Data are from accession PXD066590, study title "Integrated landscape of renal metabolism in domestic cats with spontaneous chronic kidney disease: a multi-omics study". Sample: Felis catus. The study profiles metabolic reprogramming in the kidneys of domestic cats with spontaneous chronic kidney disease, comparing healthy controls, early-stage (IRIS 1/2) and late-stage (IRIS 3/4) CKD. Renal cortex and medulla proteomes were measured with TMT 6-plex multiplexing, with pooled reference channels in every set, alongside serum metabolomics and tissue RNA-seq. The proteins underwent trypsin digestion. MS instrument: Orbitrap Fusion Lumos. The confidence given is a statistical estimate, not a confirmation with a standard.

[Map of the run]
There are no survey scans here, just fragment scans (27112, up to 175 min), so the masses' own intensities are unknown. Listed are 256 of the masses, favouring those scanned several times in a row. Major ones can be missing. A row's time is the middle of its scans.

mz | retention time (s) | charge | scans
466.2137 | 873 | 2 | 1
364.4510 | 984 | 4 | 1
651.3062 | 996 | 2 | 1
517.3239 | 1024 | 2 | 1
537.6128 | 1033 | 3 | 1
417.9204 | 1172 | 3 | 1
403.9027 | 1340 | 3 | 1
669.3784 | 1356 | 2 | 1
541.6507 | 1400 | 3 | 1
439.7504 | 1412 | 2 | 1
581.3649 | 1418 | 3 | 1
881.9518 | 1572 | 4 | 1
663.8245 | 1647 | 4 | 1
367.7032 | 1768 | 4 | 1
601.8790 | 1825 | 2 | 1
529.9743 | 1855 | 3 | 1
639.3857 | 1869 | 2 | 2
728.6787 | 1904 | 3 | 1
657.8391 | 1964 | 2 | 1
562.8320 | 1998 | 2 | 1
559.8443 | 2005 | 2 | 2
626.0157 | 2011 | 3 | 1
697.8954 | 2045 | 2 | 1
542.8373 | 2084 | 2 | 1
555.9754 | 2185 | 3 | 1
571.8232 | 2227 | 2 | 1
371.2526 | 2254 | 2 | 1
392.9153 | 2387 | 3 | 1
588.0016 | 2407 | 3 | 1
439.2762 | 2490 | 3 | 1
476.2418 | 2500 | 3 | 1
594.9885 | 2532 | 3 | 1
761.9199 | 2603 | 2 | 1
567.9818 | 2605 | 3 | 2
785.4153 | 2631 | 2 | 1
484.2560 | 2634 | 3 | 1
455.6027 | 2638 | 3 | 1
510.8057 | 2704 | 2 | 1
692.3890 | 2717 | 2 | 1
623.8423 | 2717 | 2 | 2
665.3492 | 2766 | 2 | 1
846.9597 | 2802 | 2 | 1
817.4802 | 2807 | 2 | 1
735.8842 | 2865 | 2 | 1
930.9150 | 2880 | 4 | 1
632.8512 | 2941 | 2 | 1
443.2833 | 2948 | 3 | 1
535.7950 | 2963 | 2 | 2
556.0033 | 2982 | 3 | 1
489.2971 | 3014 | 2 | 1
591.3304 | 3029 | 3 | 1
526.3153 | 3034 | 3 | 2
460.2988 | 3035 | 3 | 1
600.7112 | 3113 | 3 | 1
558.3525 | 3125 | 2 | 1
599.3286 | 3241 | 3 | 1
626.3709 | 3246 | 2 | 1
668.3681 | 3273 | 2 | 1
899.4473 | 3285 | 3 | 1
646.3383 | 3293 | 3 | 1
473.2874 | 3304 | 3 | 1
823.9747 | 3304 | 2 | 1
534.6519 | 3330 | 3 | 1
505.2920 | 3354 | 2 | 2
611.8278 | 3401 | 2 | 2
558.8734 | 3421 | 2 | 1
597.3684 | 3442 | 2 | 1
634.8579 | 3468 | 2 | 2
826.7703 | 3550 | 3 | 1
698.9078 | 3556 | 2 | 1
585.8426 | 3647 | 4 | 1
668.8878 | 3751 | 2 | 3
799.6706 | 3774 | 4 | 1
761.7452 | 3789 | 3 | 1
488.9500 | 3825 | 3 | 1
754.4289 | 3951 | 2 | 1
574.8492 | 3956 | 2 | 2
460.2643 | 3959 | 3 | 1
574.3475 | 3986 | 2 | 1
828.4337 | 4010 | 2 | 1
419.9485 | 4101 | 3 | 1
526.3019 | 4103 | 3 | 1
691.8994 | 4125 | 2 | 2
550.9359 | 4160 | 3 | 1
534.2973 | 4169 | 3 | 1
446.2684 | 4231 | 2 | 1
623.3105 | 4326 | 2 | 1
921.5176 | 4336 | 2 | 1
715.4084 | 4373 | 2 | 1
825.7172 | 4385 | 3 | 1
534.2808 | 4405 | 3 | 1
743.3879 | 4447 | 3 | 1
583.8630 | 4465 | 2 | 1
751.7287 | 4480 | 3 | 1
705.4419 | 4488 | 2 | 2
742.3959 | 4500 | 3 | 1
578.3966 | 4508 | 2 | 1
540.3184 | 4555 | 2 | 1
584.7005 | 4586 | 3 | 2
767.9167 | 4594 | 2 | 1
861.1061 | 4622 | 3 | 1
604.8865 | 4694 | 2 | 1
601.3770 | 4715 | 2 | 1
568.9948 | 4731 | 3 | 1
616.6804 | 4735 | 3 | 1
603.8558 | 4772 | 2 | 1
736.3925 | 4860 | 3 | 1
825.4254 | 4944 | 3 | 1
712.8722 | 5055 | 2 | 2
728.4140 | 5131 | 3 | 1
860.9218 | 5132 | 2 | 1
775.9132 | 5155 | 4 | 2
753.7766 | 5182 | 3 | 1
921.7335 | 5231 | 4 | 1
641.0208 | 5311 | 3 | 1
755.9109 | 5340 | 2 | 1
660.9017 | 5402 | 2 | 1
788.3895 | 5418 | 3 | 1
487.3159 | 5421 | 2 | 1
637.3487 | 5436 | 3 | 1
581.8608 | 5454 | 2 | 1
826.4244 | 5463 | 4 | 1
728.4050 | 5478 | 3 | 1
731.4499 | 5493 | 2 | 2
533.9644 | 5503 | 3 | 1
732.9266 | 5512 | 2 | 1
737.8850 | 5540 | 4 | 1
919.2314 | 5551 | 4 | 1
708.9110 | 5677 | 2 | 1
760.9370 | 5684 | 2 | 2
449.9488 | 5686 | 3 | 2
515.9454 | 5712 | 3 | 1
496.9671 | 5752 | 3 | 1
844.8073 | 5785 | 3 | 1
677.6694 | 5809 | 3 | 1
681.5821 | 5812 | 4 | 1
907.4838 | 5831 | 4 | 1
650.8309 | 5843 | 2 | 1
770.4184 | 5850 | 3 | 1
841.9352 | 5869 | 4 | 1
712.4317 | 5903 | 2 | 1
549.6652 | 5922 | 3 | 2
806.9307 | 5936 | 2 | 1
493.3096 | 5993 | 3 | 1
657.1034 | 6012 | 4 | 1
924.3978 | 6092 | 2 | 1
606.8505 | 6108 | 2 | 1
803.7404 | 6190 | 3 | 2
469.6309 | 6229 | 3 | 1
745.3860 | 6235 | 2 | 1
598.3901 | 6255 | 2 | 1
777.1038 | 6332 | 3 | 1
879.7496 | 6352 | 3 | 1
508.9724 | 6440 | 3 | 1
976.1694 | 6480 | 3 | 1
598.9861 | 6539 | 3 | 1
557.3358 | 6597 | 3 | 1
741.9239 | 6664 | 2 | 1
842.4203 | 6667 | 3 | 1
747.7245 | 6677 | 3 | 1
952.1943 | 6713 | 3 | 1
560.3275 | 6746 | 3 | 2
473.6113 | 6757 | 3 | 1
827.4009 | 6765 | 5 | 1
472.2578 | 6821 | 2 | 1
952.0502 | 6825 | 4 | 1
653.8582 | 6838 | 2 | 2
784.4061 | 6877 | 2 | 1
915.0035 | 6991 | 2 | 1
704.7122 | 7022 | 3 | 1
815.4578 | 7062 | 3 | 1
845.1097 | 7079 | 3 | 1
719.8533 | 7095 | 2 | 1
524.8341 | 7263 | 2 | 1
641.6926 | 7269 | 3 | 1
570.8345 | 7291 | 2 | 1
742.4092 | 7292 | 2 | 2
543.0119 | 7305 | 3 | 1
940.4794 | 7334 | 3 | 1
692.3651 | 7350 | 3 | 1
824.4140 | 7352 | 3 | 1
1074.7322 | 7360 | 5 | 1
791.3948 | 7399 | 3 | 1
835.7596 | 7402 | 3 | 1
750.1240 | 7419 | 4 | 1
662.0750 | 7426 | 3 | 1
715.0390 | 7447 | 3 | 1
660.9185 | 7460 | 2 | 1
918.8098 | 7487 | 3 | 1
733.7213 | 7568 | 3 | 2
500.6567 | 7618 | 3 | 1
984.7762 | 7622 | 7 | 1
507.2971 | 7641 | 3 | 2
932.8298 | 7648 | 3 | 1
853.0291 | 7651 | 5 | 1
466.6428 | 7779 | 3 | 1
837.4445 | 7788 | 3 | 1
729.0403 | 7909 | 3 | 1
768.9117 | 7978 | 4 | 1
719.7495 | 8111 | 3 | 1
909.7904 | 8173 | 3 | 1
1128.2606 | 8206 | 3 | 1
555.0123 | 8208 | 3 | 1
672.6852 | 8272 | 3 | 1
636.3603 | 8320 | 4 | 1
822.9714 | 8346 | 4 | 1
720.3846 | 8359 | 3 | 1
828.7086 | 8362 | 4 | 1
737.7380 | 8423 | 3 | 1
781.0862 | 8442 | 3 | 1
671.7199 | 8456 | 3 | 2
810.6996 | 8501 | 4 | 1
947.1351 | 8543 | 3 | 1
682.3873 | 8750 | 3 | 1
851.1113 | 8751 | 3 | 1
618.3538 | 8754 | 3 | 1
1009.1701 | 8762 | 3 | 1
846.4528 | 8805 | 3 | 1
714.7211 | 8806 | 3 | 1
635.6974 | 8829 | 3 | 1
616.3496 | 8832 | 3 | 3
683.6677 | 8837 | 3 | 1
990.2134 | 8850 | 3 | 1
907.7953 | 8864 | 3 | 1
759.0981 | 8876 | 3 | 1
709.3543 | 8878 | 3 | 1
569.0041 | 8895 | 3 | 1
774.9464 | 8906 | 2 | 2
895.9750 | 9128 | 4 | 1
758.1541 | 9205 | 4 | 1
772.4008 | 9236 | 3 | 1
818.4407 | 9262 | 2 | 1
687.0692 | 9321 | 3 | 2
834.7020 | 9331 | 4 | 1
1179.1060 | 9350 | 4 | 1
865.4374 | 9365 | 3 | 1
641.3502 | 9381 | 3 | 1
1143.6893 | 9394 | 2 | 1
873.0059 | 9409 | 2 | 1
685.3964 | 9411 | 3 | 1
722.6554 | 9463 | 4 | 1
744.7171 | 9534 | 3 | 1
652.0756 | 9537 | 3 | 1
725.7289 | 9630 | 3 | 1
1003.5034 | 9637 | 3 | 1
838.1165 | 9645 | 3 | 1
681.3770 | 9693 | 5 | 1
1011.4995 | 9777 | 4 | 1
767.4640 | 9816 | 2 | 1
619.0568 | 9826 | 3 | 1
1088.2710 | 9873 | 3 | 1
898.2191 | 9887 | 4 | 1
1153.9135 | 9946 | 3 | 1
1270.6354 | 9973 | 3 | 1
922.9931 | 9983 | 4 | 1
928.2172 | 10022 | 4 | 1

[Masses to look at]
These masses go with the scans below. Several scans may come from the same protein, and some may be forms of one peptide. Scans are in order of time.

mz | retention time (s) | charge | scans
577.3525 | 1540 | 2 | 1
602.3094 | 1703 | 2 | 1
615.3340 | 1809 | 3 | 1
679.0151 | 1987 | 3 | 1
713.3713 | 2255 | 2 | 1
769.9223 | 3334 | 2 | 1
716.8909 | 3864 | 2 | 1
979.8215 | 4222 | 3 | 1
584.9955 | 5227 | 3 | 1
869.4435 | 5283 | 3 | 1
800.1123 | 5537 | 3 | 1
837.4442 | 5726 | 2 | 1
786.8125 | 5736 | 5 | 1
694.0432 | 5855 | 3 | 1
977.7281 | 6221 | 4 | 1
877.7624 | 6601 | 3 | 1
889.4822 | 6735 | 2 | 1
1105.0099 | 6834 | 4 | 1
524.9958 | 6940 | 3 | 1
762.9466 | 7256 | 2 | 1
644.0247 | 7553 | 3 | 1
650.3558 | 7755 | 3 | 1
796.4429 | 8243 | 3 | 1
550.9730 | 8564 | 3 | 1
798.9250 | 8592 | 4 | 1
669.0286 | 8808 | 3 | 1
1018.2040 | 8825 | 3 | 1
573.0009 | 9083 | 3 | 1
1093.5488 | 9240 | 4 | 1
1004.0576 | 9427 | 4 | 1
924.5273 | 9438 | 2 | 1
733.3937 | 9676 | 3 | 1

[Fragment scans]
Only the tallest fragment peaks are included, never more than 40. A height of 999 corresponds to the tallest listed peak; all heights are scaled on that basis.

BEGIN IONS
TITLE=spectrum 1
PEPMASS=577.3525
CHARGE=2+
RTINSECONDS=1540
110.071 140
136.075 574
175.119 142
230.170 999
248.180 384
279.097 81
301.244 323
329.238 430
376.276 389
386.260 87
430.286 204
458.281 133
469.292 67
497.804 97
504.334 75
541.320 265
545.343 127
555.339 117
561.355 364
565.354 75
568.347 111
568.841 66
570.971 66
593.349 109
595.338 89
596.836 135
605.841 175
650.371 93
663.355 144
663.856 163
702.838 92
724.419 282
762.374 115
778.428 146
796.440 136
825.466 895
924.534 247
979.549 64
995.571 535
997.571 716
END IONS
Peptide: (+229.16)-VTGYAGK(+229.16), 80%; alternatively (+229.16)-VTYGAGK(+229.16), 5%
Two adjacent residues could be the other way round.
Protein: C-type lectin domain family 2 member A (CLEC2A, A0ABI7ZUM6), if the peptide is right
Ions assigned for the leading candidate: 376.276 y1, 504.334 y3, 724.419 y5, 825.466 y6, 329.238 b1, 430.286 b2, 650.371 b4, 778.428 b6, 469.292 b3-H2O, 301.244 a1, 568.347 prec-H2O++, 568.841 prec-NH3++, 136.075 Imm-Y, 230.170 cleaved tag

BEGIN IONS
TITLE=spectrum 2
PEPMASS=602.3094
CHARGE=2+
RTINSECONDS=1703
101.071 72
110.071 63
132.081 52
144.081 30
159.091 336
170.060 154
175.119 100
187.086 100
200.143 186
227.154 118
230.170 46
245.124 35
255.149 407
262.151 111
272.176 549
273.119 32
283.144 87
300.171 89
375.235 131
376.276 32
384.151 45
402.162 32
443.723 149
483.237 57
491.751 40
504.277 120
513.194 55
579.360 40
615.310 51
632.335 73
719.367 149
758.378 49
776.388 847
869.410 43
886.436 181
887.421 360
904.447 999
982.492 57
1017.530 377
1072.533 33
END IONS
Peptide: WLQGSQELSR, 99%
Protein: IgA constant region (A0A291NGR8)
Ions assigned: 175.119 y1, 262.151 y2, 375.235 y3, 504.277 y4, 632.335 y5, 719.367 y6, 776.388 y7, 904.447 y8, 1017.530 y9, 300.171 b2, 245.124 y2-NH3, 615.310 y5-NH3, 758.378 y7-H2O, 886.436 y8-H2O, 887.421 y8-NH3, 443.723 y8-H2O++, 272.176 a2, 273.119 int. QGS, 402.162 int. GSQE, 101.071 Imm-Q, 159.091 Imm-W

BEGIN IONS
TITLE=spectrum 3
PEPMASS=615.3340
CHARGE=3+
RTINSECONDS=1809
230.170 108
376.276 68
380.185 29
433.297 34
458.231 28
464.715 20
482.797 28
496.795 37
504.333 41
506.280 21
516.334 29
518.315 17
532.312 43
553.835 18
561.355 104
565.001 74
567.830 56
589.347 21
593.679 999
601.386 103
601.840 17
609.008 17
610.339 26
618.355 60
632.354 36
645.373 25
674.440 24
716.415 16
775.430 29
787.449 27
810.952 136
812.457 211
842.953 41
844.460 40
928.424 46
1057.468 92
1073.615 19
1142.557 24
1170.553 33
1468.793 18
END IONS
Peptide: RHVFGESDELIGQK(+229.16), 99%
Protein: Triosephosphate isomerase (USP5, A0ABI7XRR2)
Ions assigned: 376.276 y1, 504.333 y2, 561.355 y3, 674.440 y4, 928.424 b8, 464.715 b8++, 1057.468 b9, 1170.553 b10, 1142.557 a10, 230.170 cleaved tag

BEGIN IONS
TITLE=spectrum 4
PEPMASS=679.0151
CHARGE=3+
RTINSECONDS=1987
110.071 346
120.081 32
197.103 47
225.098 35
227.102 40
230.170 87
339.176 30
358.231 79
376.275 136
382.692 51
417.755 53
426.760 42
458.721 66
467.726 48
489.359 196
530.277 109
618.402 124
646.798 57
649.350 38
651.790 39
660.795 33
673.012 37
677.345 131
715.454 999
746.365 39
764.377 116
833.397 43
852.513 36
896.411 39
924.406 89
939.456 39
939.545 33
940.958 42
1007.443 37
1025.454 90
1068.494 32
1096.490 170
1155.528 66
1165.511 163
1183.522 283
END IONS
Peptide: (+229.16)-GENFSC(+57.02)TASHPELK(+229.16), 99%
Protein: IgA constant region (A0A291NGR8)
Ions assigned: 376.275 y1, 489.359 y2, 618.402 y3, 715.454 y4, 358.231 y4++, 852.513 y5, 426.760 y5++, 939.545 y6, 530.277 b3, 677.345 b4, 764.377 b5, 924.406 b6, 1025.454 b7, 1096.490 b8, 1183.522 b9, 660.795 b10++, 417.755 y5-H2O++, 746.365 b5-H2O, 1007.443 b7-H2O, 1165.511 b9-H2O, 651.790 b10-H2O++, 649.350 a4, 896.411 a6, 1068.494 a8, 1155.528 a9, 673.012 prec-H2O+++, 197.103 int. SH-CO, 225.098 int. SH, 227.102 int. PE, 110.071 Imm-H, 120.081 Imm-F, 230.170 cleaved tag

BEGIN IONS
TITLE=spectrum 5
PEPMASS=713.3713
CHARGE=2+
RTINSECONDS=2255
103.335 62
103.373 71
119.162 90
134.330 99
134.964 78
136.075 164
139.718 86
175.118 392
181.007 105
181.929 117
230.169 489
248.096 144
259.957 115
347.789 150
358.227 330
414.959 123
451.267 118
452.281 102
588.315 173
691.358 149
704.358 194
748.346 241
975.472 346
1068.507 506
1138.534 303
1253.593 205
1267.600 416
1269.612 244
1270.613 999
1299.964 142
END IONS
Peptide: (+229.16)-QTEC(+57.02)LNYIR, 99%
Protein: Semaphorin 4D (SEMA4D, A0ABI7WTC8)
Ions assigned: 175.118 y1, 451.267 y3, 1068.507 y8, 358.227 b1, 588.315 b3, 748.346 b4, 975.472 b6, 1138.534 b7, 704.358 prec-H2O++, 136.075 Imm-Y, 230.169 cleaved tag

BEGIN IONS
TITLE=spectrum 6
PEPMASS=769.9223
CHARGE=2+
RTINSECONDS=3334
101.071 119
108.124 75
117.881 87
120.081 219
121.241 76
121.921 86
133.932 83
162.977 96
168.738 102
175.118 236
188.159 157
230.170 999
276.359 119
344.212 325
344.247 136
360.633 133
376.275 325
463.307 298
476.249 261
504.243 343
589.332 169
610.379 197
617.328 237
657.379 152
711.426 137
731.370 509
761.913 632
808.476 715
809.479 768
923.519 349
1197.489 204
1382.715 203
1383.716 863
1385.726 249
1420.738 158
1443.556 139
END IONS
Peptide: (+229.16)-NC(+57.02)LNPTFSK(+229.16), 99%
Protein: C2 domain-containing protein (CPNE3, A0ABI7XRD3)
Ions assigned: 376.275 y1, 463.307 y2, 610.379 y3, 711.426 y4, 808.476 y5, 344.212 b1, 504.243 b2, 617.328 b3, 731.370 b4, 476.249 a2, 589.332 a3, 120.081 Imm-F, 230.170 cleaved tag

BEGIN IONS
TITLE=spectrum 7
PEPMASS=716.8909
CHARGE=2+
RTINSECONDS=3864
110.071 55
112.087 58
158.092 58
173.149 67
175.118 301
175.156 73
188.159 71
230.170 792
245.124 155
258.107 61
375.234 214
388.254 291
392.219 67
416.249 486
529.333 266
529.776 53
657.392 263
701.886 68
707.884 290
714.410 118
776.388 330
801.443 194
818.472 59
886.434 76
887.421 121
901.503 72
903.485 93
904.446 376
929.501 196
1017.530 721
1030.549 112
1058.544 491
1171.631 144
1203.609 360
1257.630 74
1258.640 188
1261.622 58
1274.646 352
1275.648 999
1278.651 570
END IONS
Relative to scan 2, the neutral mass is about 229.16 Da heavier. Shared peaks include scan 2's y1, y3, y7, y8 and y9. Moved by the same mass: that scan's b2 to 529.333.
Peptide: (+229.16)-WLQGSQELSR, 99%
Protein: IgA constant region (A0A291NGR8)
Ions assigned: 175.118 y1, 375.234 y3, 776.388 y7, 904.446 y8, 1017.530 y9, 416.249 b1, 529.333 b2, 657.392 b3, 714.410 b4, 801.443 b5, 929.501 b6, 1058.544 b7, 1171.631 b8, 158.092 y1-NH3, 245.124 y2-NH3, 886.434 y8-H2O, 887.421 y8-NH3, 388.254 a1, 901.503 a6, 1030.549 a7, 707.884 prec-H2O++, 258.107 int. QE, 112.087 Imm-R-NH3, 230.170 cleaved tag

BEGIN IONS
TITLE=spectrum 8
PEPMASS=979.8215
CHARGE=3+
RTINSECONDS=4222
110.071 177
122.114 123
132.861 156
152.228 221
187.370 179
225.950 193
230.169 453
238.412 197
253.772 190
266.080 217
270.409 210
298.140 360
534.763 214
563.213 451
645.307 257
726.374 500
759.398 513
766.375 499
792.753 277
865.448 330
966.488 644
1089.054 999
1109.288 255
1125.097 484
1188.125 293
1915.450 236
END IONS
Peptide: (+229.16)-FTC(+57.02)QVTHEGSTVEK(+229.16)NVVPAEC(+57.02)S, 90%
Protein: a variant or close relative of Ig-like domain-containing protein (A0ABI7XR57)
Ions assigned: 266.080 y2, 563.213 y5, 766.375 b4, 865.448 b5, 966.488 b6, 645.307 b9++, 1089.054 b15++, 1188.125 b17++, 298.140 int. PAE, 110.071 Imm-H, 230.169 cleaved tag

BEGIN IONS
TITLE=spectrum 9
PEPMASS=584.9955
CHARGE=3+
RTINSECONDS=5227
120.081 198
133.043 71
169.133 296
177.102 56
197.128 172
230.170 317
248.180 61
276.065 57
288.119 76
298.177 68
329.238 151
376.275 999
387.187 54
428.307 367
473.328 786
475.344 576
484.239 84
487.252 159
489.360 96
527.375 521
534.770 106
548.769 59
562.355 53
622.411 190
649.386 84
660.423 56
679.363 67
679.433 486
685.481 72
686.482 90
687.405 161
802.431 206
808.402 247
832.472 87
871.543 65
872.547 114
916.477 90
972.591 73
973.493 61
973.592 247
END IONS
Peptide: (+229.16)-VVVC(+57.02)DNGTGFVK(+229.16), 99%
Protein: Actin-related protein 2 (CORO2B, A0ABI7XAD3)
Ions assigned: 376.275 y1, 475.344 y2, 622.411 y3, 679.433 y4, 329.238 b1, 428.307 b2, 527.375 b3, 687.405 b4, 802.431 b5, 916.477 b6, 973.493 b7, 276.065 int. C(+57.02)D, 120.081 Imm-F, 133.043 Imm-C(cam), 230.170 cleaved tag

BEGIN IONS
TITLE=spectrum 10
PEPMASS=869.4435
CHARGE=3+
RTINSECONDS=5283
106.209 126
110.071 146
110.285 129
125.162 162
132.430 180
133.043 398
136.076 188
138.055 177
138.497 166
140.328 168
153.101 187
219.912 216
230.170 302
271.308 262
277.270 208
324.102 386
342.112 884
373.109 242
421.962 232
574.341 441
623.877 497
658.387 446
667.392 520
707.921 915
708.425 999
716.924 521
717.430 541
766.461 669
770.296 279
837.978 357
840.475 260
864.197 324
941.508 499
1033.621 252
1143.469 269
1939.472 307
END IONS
Peptide: LAGK(+229.16)PTHVNVSVVM(+15.99)SDVEGVC(+57.02)Y, 90%
Protein: IgA constant region (A0A291NGR8)
Ions assigned: 342.112 y2, 574.341 b9++, 623.877 b10++, 667.392 b11++, 716.924 b12++, 766.461 b13++, 324.102 y2-H2O, 658.387 b11-H2O++, 707.921 b12-H2O++, 110.071 Imm-H, 133.043 Imm-C(cam), 136.076 Imm-Y, 230.170 cleaved tag, 708.425 b12-H2O++ M+1, 717.430 b12++ M+1

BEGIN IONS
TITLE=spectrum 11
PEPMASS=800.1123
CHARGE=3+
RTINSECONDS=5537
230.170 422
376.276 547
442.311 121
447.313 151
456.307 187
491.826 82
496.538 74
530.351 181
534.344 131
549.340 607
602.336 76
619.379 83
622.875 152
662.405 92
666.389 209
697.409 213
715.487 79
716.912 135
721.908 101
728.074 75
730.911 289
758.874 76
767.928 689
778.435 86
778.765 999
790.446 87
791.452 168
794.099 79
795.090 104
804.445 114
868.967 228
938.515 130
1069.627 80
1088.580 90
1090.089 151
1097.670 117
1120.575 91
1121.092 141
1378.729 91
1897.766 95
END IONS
Peptide: (+229.16)-K(+229.16)QPVADFSEFEQSAK(+229.16), 99%
Protein: Semaphorin 4D (SEMA4D, A0ABI7WTC8)
Ions assigned: 376.276 y1, 447.313 y2, 534.344 y3, 662.405 y4, 791.452 y5, 938.515 y6, 715.487 b2, 456.307 b4++, 491.826 b5++, 1097.670 b6, 549.340 b6++, 622.875 b7++, 666.389 b8++, 730.911 b9++, 804.445 b10++, 868.967 b11++, 721.908 b9-H2O++, 230.170 cleaved tag

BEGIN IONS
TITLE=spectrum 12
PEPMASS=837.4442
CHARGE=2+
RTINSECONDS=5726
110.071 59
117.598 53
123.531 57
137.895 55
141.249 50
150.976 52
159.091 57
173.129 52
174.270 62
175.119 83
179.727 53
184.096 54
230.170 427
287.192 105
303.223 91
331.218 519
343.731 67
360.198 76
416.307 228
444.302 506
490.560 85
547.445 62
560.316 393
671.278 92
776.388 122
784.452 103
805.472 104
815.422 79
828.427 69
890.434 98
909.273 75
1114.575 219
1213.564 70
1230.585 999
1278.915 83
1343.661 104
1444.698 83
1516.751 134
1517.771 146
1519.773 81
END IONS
Peptide: (+229.16)-TLPGWNTDISNAR, 99%
Protein: Adenylosuccinate synthetase isozyme 2 (ADSS2, A0ABI7WL55)
Ions assigned: 175.119 y1, 360.198 y3, 560.316 y5, 776.388 y7, 890.434 y8, 1230.585 y11, 1343.661 y12, 331.218 b1, 444.302 b2, 784.452 b5, 1114.575 b8, 1213.564 y11-NH3, 303.223 a1, 416.307 a2, 671.278 int. PGWNTD, 159.091 Imm-W, 230.170 cleaved tag

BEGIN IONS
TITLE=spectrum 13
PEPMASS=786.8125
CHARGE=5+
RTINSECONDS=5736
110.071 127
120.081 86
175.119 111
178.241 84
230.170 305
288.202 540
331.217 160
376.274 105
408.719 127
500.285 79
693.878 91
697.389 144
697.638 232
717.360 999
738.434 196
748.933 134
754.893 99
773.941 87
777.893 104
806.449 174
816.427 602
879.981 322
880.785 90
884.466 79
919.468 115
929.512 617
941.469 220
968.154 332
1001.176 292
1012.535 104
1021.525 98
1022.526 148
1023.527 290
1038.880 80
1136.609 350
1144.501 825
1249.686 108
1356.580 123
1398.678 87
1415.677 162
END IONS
Peptide: (+229.16)-TPSSDVLVFDYTK(+229.16)HPAK(+229.16)PDPSGEC(+57.02)NPDLR, 90%
Protein: a variant or close relative of Histone-binding protein RBBP4-like N-terminal domain-containing protein (RBBP4, A0ABI8AMN5)
Ions assigned: 175.119 y1, 288.202 y2, 500.285 y4, 1144.501 y10, 1356.580 y12, 941.469 y15++, 880.785 y19+++, 968.154 y21+++, 1001.176 y22+++, 1038.880 y23+++, 331.217 b1, 717.360 b5, 816.427 b6, 929.512 b7, 738.434 int. PAK(+229.16)PD, 110.071 Imm-H, 120.081 Imm-F, 230.170 cleaved tag

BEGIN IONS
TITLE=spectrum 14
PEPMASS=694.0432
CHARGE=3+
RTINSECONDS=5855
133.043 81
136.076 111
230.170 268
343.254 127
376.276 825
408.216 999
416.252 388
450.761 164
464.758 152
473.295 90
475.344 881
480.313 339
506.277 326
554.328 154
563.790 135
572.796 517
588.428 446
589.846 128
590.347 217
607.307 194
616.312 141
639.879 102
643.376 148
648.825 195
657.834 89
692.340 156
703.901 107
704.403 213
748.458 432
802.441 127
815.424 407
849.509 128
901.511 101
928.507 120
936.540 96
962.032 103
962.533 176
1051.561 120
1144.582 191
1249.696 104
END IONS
Peptide: (+229.16)-LHYGDLTDSTC(+57.02)LVK(+229.16), 99%
Protein: GDP-mannose 4,6-dehydratase (GMDS, A0ABI7ZTM2)
Ions assigned: 376.276 y1, 475.344 y2, 588.428 y3, 748.458 y4, 849.509 y5, 936.540 y6, 1051.561 y7, 343.254 b1, 480.313 b2, 643.376 b3, 815.424 b5, 408.216 b5++, 928.507 b6, 464.758 b6++, 1144.582 b8, 572.796 b8++, 616.312 b9++, 416.252 y5-H2O++, 506.277 b7-H2O++, 563.790 b8-H2O++, 607.307 b9-H2O++, 657.834 b10-H2O++, 133.043 Imm-C(cam), 136.076 Imm-Y, 230.170 cleaved tag

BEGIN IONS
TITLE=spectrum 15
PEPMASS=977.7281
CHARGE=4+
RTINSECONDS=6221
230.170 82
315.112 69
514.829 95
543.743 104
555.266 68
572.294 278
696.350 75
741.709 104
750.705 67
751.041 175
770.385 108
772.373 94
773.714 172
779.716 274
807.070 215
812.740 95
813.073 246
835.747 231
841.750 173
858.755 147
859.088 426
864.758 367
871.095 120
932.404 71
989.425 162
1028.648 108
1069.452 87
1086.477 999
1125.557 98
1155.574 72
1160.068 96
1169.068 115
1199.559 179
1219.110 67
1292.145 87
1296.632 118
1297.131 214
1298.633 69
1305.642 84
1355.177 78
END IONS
Peptide: (+229.16)-EAIQK(+229.16)PPERDSC(+57.02)GC(+57.02)YSVSSVLPGC(+57.02)AEPWNR, 90%
Protein: IgA constant region (A0A291NGR8)
Ions assigned: 572.294 y4, 772.373 y6, 932.404 y7, 989.425 y8, 1086.477 y9, 543.743 y9++, 1199.559 y10, 1298.633 y11, 1028.648 b5, 514.829 b5++, 696.350 b14+++, 1125.557 b15++, 750.705 b15+++, 1169.068 b16++, 779.716 b16+++, 812.740 b17+++, 841.750 b18+++, 1305.642 b19++, 1355.177 b20++, 555.266 y4-NH3, 1069.452 y9-NH3, 1160.068 b16-H2O++, 1296.632 b19-H2O++, 1297.131 b19-NH3++, 315.112 int. PGC(+57.02), 230.170 cleaved tag, 751.041 b15+++ M+1, 813.073 b17+++ M+1

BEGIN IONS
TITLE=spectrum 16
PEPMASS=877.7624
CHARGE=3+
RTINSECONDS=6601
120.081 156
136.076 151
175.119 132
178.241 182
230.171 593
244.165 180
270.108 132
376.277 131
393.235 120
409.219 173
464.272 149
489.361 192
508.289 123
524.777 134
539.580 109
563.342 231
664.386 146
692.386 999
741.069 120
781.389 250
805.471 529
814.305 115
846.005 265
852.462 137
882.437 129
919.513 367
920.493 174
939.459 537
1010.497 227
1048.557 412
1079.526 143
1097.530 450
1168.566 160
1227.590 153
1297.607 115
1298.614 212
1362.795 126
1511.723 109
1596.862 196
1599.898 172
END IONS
Peptide: (+229.16)-SFVEINEQGTEASAGTGSEVSFR, 99%
Protein: Serpin B10 (SERPINB10, A0ABI7X796)
Ions assigned: 175.119 y1, 409.219 y3, 508.289 y4, 781.389 y7, 882.437 y8, 939.459 y9, 1010.497 y10, 1097.530 y11, 1168.566 y12, 1297.607 y13, 464.272 b2, 563.342 b3, 692.386 b4, 805.471 b5, 919.513 b6, 1048.557 b7, 1079.526 y11-H2O, 664.386 a4, 120.081 Imm-F, 230.171 cleaved tag

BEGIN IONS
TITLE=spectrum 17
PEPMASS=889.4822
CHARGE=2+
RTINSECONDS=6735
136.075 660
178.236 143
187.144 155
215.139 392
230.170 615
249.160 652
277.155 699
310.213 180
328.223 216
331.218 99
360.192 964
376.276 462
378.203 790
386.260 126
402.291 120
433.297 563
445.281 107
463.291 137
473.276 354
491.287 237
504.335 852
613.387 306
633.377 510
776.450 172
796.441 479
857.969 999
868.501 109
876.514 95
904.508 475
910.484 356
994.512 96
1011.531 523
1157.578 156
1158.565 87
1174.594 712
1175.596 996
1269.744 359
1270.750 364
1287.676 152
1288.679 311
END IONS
Peptide: YITLIYTNYEAGK(+229.16), 99%
Protein: glutathione transferase (GSTP1, A0ABI7Z468)
Ions assigned: 376.276 y1, 433.297 y2, 504.335 y3, 633.377 y4, 796.441 y5, 910.484 y6, 1011.531 y7, 1174.594 y8, 1287.676 y9, 277.155 b2, 378.203 b3, 491.287 b4, 994.512 y7-NH3, 1157.578 y8-NH3, 360.192 b3-H2O, 473.276 b4-H2O, 249.160 a2, 463.291 a4, 187.144 int. IT-CO, 215.139 int. IT, 310.213 int. ITL-H2O, 328.223 int. ITL, 136.075 Imm-Y, 230.170 cleaved tag, 1175.596 y8 M+1

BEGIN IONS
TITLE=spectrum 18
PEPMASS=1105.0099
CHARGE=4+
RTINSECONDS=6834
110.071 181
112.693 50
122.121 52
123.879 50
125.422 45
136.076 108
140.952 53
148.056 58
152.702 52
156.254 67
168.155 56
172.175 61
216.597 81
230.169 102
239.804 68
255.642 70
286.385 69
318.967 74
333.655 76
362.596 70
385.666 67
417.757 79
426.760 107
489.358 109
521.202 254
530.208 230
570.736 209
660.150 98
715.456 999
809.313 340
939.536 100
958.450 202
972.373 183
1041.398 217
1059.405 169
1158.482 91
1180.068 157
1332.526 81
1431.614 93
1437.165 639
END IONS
Against scan 4, this peptide measures about 2381.99 Da heavier. Shared peaks include that scan's y2, y4, y5++ and y6.
Peptide: (+229.16)-DSC(+57.02)GC(+57.02)YSVSSVLPGC(+57.02)AEPWNRGENFSC(+57.02)TASHPELK(+229.16), 90%
Protein: IgA constant region (A0A291NGR8)
Ions assigned: 489.358 y2, 715.456 y4, 426.760 y5++, 939.536 y6, 1180.068 y18++, 1437.165 y23++, 958.450 y23+++, 809.313 b5, 972.373 b6, 1059.405 b7, 1158.482 b8, 1332.526 b10, 1431.614 b11, 417.757 y5-H2O++, 1041.398 b7-H2O, 110.071 Imm-H, 136.076 Imm-Y, 230.169 cleaved tag

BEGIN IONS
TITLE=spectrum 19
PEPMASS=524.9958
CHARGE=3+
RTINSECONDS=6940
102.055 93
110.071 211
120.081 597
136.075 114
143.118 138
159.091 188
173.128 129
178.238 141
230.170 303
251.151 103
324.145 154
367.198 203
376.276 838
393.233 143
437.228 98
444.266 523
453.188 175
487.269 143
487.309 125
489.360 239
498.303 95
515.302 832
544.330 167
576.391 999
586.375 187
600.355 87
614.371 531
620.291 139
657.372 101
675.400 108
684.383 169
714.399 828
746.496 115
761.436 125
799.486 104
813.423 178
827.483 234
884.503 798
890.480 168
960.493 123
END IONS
Peptide: (+229.16)-QELGGLGISIK(+229.16), 99%
Protein: Syntrophin beta 1 (SNTB1, A0ABI7Y0W7)
Ions assigned: 376.276 y1, 489.360 y2, 576.391 y3, 746.496 y5, 487.269 b2, 600.355 b3, 657.372 b4, 714.399 b5, 827.483 b6, 884.503 b7, 799.486 a6, 102.055 Imm-E, 230.170 cleaved tag

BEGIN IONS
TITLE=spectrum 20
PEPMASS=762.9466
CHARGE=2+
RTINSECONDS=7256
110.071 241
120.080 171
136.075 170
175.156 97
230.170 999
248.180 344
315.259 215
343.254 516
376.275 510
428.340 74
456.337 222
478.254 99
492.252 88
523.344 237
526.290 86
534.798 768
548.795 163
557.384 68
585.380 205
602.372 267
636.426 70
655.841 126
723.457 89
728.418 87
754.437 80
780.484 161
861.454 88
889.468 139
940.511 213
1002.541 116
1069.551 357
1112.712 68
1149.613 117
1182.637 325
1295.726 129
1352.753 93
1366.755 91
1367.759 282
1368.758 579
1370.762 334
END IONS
Peptide: (+229.16)-LIEC(+57.02)GSLFK(+229.16), 99%
Protein: Sema domain-containing protein (UBA7, A0ABI7ZKW7)
Ions assigned: 376.275 y1, 523.344 y2, 636.426 y3, 723.457 y4, 780.484 y5, 940.511 y6, 1069.551 y7, 1182.637 y8, 343.254 b1, 456.337 b2, 585.380 b3, 889.468 b6, 1002.541 b7, 1149.613 b8, 315.259 a1, 428.340 a2, 557.384 a3, 754.437 prec-NH3++, 120.080 Imm-F, 230.170 cleaved tag

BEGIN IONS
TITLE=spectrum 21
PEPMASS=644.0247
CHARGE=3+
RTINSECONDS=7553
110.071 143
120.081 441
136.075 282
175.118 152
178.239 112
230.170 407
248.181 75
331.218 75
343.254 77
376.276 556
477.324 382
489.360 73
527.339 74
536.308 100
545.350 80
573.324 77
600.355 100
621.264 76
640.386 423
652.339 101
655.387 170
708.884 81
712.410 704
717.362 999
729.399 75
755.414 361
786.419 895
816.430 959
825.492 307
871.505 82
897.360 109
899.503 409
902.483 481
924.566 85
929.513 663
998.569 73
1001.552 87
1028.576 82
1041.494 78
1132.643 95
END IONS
Relative to scan 13, this peptide measures about 1999.97 Da lighter. Shared peaks include that scan's b1, b5, b6 and b7.
Peptide: (+229.16)-TPSSDVLVFDYTK(+229.16), 99%
Protein: Histone-binding protein RBBP4-like N-terminal domain-containing protein (RBBP4, A0ABI8AMN5)
Ions assigned: 376.276 y1, 477.324 y2, 640.386 y3, 755.414 y4, 902.483 y5, 1001.552 y6, 331.218 b1, 717.362 b5, 816.430 b6, 929.513 b7, 1028.576 b8, 120.081 Imm-F, 136.075 Imm-Y, 230.170 cleaved tag

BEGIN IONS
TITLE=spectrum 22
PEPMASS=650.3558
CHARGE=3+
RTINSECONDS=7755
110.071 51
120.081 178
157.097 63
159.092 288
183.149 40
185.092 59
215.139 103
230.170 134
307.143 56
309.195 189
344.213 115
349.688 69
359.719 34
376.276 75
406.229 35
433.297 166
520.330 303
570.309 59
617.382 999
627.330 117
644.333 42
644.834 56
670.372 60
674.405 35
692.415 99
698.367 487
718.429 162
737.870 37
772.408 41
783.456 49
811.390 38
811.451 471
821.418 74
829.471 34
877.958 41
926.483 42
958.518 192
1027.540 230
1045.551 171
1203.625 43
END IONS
Peptide: (+229.16)-NPEGALFSWTPSGK(+229.16), 99%
Protein: IgA constant region (A0A291NGR8)
Ions assigned: 376.276 y1, 433.297 y2, 520.330 y3, 617.382 y4, 309.195 y4++, 718.429 y5, 359.719 y5++, 344.213 b1, 570.309 b3, 627.330 b4, 698.367 b5, 811.451 b6, 958.518 b7, 1045.551 b8, 1027.540 b8-H2O, 670.372 a5, 783.456 a6, 157.097 int. PS-CO, 185.092 int. PS, 120.081 Imm-F, 159.092 Imm-W, 230.170 cleaved tag

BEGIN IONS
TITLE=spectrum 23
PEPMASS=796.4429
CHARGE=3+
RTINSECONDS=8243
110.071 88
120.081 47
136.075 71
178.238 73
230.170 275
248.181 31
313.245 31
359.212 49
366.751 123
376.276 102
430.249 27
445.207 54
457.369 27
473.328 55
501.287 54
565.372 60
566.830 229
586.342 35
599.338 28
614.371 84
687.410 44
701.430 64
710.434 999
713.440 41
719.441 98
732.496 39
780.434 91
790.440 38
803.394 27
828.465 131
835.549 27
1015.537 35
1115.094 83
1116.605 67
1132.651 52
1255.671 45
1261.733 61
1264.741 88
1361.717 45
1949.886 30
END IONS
Peptide: (+229.16)-EAALVDVVNDGVEDLRSK(+229.16), 99%
Protein: glutathione transferase (GSTP1, A0ABI7Z468)
Ions assigned: 376.276 y1, 732.496 y4, 366.751 y4++, 1132.651 y8, 566.830 y8++, 1361.717 y10, 780.434 y12++, 359.212 b1, 430.249 b2, 501.287 b3, 614.371 b4, 713.440 b5, 828.465 b6, 1255.671 b10, 790.440 prec-H2O+++, 230.170 cleaved tag

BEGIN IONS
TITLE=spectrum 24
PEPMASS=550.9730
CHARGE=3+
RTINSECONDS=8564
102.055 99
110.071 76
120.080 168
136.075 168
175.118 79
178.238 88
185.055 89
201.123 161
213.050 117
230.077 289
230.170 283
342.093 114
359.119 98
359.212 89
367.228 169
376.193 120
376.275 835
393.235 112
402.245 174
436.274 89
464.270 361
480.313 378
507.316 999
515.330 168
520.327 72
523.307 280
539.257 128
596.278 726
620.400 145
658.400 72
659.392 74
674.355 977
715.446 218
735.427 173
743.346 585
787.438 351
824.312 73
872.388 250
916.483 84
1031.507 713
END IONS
Peptide: (+229.16)-ELSDLEDLMK(+229.16), 99%
Protein: VOC domain-containing protein (CALB2, A0ABI8ANG1)
Ions assigned: 376.275 y1, 507.316 y2, 620.400 y3, 735.427 y4, 359.212 b1, 674.355 b4, 787.438 b5, 916.483 b6, 1031.507 b7, 201.123 int. LS, 102.055 Imm-E, 230.170 cleaved tag

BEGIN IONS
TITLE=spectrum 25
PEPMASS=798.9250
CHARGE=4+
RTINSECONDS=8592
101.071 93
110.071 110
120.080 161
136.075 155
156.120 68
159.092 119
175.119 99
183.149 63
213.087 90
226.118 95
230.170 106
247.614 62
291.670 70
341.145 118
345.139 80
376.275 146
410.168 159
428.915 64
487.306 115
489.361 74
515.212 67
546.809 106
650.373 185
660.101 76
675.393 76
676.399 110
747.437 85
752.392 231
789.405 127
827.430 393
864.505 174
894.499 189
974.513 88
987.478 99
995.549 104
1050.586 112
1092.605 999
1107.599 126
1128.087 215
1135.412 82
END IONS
Peptide: EK(+229.16)YLTWGPLQEPDQSVPTFATTSVLR, 90%
Protein: IgA constant region (A0A291NGR8)
Ions assigned: 175.119 y1, 676.399 y6, 747.437 y7, 894.499 y8, 995.549 y9, 1092.605 y10, 546.809 y10++, 487.306 b2, 650.373 b3, 864.505 b5, 1050.586 b6, 1107.599 b7, 752.392 y14-H2O++, 213.087 int. PD, 341.145 int. PDQ, 101.071 Imm-Q, 120.080 Imm-F, 136.075 Imm-Y, 159.092 Imm-W, 230.170 cleaved tag

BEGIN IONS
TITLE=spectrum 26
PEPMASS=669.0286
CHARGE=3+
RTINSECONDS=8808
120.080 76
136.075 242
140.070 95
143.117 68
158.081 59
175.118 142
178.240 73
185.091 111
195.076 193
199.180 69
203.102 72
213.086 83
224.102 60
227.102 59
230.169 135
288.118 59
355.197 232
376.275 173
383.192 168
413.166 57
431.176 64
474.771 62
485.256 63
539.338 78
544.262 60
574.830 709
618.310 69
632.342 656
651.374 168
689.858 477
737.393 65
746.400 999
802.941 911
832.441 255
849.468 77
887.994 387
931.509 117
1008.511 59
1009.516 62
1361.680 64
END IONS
Peptide: ETGLLLDDSLVSLFGNRR, 99%
Protein: Peroxiredoxin-5 (A0ABI7YRC6)
Ions assigned: 175.118 y1, 849.468 y7, 474.771 y8++, 574.830 y10++, 632.342 y11++, 689.858 y12++, 746.400 y13++, 802.941 y14++, 887.994 y16++, 288.118 b3, 485.256 y4-NH3, 832.441 y7-NH3, 931.509 y8-NH3, 1361.680 y12-NH3, 737.393 y13-H2O++, 213.086 b2-H2O, 383.192 b4-H2O, 203.102 a2, 431.176 int. LDDS, 120.080 Imm-F

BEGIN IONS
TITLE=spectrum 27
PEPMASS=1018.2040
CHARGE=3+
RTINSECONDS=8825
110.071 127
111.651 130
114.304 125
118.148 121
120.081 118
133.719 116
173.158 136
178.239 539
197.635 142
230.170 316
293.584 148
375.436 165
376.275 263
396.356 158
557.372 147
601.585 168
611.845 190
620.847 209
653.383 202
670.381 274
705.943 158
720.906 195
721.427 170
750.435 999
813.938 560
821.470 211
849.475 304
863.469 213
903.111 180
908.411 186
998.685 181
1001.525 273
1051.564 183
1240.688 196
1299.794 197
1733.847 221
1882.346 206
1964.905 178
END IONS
Peptide: (+229.16)-RLEWPLSEVTEGVFETEAPGGYK(+229.16), 90%
Protein: VOC domain-containing protein (CALB2, A0ABI8ANG1)
Ions assigned: 376.275 y1, 653.383 y4, 750.435 y5, 821.470 y6, 1051.564 y8, 1240.688 b8, 620.847 b8++, 670.381 b9++, 720.906 b10++, 813.938 b12++, 863.469 b13++, 1001.525 b15++, 611.845 b8-H2O++, 120.081 Imm-F, 230.170 cleaved tag

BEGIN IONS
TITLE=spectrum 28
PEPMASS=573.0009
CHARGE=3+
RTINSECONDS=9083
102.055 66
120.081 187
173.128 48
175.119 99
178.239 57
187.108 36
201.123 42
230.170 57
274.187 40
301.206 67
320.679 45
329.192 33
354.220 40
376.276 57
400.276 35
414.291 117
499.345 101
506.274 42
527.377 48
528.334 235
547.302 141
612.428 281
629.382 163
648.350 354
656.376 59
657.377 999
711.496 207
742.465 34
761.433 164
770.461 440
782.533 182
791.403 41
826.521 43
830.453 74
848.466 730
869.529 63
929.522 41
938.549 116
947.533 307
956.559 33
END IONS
Peptide: (+229.16)-ALNELVSLTC(+57.02)LVR, 99%
Protein: IgA constant region (A0A291NGR8)
Ions assigned: 175.119 y1, 274.187 y2, 547.302 y4, 648.350 y5, 761.433 y6, 848.466 y7, 947.533 y8, 301.206 b1, 414.291 b2, 528.334 b3, 657.377 b4, 770.461 b5, 869.529 b6, 956.559 b7, 830.453 y7-H2O, 929.522 y8-H2O, 938.549 b7-H2O, 629.382 a4, 742.465 a5, 173.128 int. SL-CO, 187.108 int. VS, 201.123 int. SL, 102.055 Imm-E, 230.170 cleaved tag

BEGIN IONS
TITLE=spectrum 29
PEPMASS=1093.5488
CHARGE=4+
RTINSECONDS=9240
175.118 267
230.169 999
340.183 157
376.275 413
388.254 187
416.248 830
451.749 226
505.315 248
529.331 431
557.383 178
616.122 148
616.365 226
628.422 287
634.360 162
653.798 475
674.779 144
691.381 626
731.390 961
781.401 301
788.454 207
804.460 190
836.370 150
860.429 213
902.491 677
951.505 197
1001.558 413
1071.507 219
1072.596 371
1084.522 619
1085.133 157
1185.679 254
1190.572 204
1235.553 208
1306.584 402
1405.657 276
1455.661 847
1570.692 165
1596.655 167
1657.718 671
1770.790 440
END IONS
Peptide: (+229.16)-LTLAC(+57.02)GGVALNSFDDLNPDC(+57.02)LGHAGLVYEYTLGEEK(+229.16) via the M+1 peak, 90%
Protein: Chaperonin containing TCP1 subunit 6A (CCT6A, A0ABI7XM07)
Ions assigned: 376.275 y1, 505.315 y2, 634.360 y3, 691.381 y4, 804.460 y5, 1190.572 y19++, 557.383 b3, 628.422 b4, 788.454 b5, 902.491 b7, 1001.558 b8, 1072.596 b9, 1185.679 b10, 230.169 cleaved tag

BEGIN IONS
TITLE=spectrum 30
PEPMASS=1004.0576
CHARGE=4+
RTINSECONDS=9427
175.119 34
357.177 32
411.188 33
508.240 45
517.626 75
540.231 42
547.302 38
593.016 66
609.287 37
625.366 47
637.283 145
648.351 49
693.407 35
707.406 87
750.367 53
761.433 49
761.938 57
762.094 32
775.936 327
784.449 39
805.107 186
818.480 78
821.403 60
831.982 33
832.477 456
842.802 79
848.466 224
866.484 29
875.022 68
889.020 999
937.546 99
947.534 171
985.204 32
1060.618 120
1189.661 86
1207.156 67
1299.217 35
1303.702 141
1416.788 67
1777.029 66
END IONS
Against scan 28, the neutral mass is about 2296.22 Da heavier. Recurring here: that scan's y1, y4, y5, y6, y7 and y8.
Peptide: (+229.16)-VLENTFRPQVHLLPPPSEELALNELVSLTC(+57.02)LVR, 99%
Protein: IgA constant region (A0A291NGR8)
Ions assigned: 175.119 y1, 547.302 y4, 648.351 y5, 761.433 y6, 848.466 y7, 947.534 y8, 1060.618 y9, 1189.661 y10, 1303.702 y11, 1416.788 y12, 707.406 b10++, 775.936 b11++, 517.626 b11+++, 832.477 b12++, 1777.029 b13, 889.020 b13++, 593.016 b13+++, 937.546 b14++, 625.366 b14+++, 762.094 b18+++, 1207.156 b19++, 805.107 b19+++, 842.802 b20+++, 1299.217 b21++, 866.484 b21+++, 985.204 b24+++, 357.177 int. LEN, 411.188 int. PPSE, 508.240 int. PPPSE, 540.231 int. PPSEE, 637.283 int. PPPSEE

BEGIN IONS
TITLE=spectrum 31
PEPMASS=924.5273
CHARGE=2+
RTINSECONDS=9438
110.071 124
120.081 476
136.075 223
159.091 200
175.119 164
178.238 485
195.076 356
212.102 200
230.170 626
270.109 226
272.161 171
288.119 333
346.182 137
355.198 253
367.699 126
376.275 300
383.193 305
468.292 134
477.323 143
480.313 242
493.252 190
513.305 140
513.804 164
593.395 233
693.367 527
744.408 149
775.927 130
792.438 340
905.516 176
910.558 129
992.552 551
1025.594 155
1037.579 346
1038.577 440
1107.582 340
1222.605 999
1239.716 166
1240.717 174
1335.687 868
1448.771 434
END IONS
Peptide: (+229.16)-GLLLDDSLVSLFGNR, 99%
Protein: Peroxiredoxin-5 (A0ABI7YRC6)
Ions assigned: 175.119 y1, 346.182 y3, 493.252 y4, 693.367 y6, 792.438 y7, 905.516 y8, 992.552 y9, 1107.582 y10, 1222.605 y11, 1335.687 y12, 1448.771 y13, 120.081 Imm-F, 230.170 cleaved tag

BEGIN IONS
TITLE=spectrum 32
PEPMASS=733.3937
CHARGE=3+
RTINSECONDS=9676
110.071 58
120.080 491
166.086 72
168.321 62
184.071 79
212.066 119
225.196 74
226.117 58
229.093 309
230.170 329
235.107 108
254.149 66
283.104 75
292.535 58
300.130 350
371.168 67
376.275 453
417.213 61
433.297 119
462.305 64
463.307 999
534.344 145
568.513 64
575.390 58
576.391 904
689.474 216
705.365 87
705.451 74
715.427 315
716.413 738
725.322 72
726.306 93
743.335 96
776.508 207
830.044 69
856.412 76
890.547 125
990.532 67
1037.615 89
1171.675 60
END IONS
Peptide: NNAASEGVLASFFNSLLSK(+229.16), 99%
Protein: Dynein light intermediate chain (DYNC1LI2, A0ABI7W4X0)
Ions assigned: 376.275 y1, 463.307 y2, 576.391 y3, 689.474 y4, 776.508 y5, 890.547 y6, 1037.615 y7, 229.093 b2, 300.130 b3, 371.168 b4, 743.335 b8, 856.412 b9, 212.066 b2-NH3, 283.104 b3-NH3, 725.322 b8-H2O, 726.306 b8-NH3, 235.107 int. SF, 120.080 Imm-F, 230.170 cleaved tag

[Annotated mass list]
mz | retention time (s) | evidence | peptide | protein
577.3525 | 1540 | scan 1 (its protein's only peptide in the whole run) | (+229.16)-VTGYAGK(+229.16) (uncertain) | CLEC2A, if the peptide is right (rests on one peptide)
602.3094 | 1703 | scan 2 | WLQGSQELSR | IgA constant region (A0A291NGR8)
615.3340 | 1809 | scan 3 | RHVFGESDELIGQK(+229.16) | USP5
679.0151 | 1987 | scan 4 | (+229.16)-GENFSC(+57.02)TASHPELK(+229.16) | IgA constant region (A0A291NGR8)
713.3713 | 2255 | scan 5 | (+229.16)-QTEC(+57.02)LNYIR | SEMA4D
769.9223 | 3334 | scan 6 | (+229.16)-NC(+57.02)LNPTFSK(+229.16) | CPNE3
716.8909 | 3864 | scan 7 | (+229.16)-WLQGSQELSR | IgA constant region (A0A291NGR8)
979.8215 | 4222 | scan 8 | (+229.16)-FTC(+57.02)QVTHEGSTVEK(+229.16)NVVPAEC(+57.02)S | a variant or close relative of Ig-like domain-containing protein (A0ABI7XR57)
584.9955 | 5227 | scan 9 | (+229.16)-VVVC(+57.02)DNGTGFVK(+229.16) | CORO2B
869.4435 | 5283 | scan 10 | LAGK(+229.16)PTHVNVSVVM(+15.99)SDVEGVC(+57.02)Y | IgA constant region (A0A291NGR8)
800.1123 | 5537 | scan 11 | (+229.16)-K(+229.16)QPVADFSEFEQSAK(+229.16) | SEMA4D
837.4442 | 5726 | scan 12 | (+229.16)-TLPGWNTDISNAR | ADSS2
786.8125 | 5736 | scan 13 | (+229.16)-TPSSDVLVFDYTK(+229.16)HPAK(+229.16)PDPSGEC(+57.02)NPDLR | a variant or close relative of RBBP4
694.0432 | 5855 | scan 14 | (+229.16)-LHYGDLTDSTC(+57.02)LVK(+229.16) | GMDS
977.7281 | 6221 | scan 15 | (+229.16)-EAIQK(+229.16)PPERDSC(+57.02)GC(+57.02)YSVSSVLPGC(+57.02)AEPWNR | IgA constant region (A0A291NGR8)
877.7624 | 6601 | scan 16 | (+229.16)-SFVEINEQGTEASAGTGSEVSFR | SERPINB10
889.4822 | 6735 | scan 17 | YITLIYTNYEAGK(+229.16) | GSTP1
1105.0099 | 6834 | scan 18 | (+229.16)-DSC(+57.02)GC(+57.02)YSVSSVLPGC(+57.02)AEPWNRGENFSC(+57.02)TASHPELK(+229.16) | IgA constant region (A0A291NGR8)
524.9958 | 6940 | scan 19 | (+229.16)-QELGGLGISIK(+229.16) | SNTB1
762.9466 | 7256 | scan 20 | (+229.16)-LIEC(+57.02)GSLFK(+229.16) | UBA7
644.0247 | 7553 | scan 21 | (+229.16)-TPSSDVLVFDYTK(+229.16) | RBBP4
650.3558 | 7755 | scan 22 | (+229.16)-NPEGALFSWTPSGK(+229.16) | IgA constant region (A0A291NGR8)
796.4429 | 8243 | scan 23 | (+229.16)-EAALVDVVNDGVEDLRSK(+229.16) | GSTP1
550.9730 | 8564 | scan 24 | (+229.16)-ELSDLEDLMK(+229.16) | CALB2
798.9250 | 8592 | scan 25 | EK(+229.16)YLTWGPLQEPDQSVPTFATTSVLR | IgA constant region (A0A291NGR8)
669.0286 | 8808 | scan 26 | ETGLLLDDSLVSLFGNRR | Peroxiredoxin-5 (A0ABI7YRC6)
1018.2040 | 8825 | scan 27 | (+229.16)-RLEWPLSEVTEGVFETEAPGGYK(+229.16) | CALB2
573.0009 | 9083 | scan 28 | (+229.16)-ALNELVSLTC(+57.02)LVR | IgA constant region (A0A291NGR8)
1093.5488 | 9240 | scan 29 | (+229.16)-LTLAC(+57.02)GGVALNSFDDLNPDC(+57.02)LGHAGLVYEYTLGEEK(+229.16) via the M+1 peak | CCT6A
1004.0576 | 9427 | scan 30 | (+229.16)-VLENTFRPQVHLLPPPSEELALNELVSLTC(+57.02)LVR | IgA constant region (A0A291NGR8)
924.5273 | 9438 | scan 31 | (+229.16)-GLLLDDSLVSLFGNR | Peroxiredoxin-5 (A0ABI7YRC6)
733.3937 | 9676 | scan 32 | NNAASEGVLASFFNSLLSK(+229.16) | DYNC1LI2

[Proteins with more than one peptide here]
- Scans 2, 4, 7, 10, 15, 18, 22, 25, 28 and 30: 9 peptides of IgA constant region (A0A291NGR8). These scans cover residues 185-198, 200-243, 253-285, 296-331 and 364-385 of its 385 residues.
- Scans 5 and 11: 2 peptides of Semaphorin 4D (SEMA4D, A0ABI7WTC8). These scans cover residues 104-112 and 777-791 of its 863 residues.
- Scans 13 and 21: 2 peptides of Histone-binding protein RBBP4-like N-terminal domain-containing protein (RBBP4, A0ABI8AMN5) or of its close relatives.
- Scans 17 and 23: 2 peptides of glutathione transferase (GSTP1, A0ABI7Z468). These scans cover residues 314-344 of its 438 residues.
- Scans 24 and 27: 2 peptides of VOC domain-containing protein (CALB2, A0ABI8ANG1). These scans cover residues 109-131 and 217-226 of its 343 residues.
- Scans 26 and 31: 2 peptides of Peroxiredoxin-5 (A0ABI7YRC6). These scans cover residues 106-123 of its 160 residues.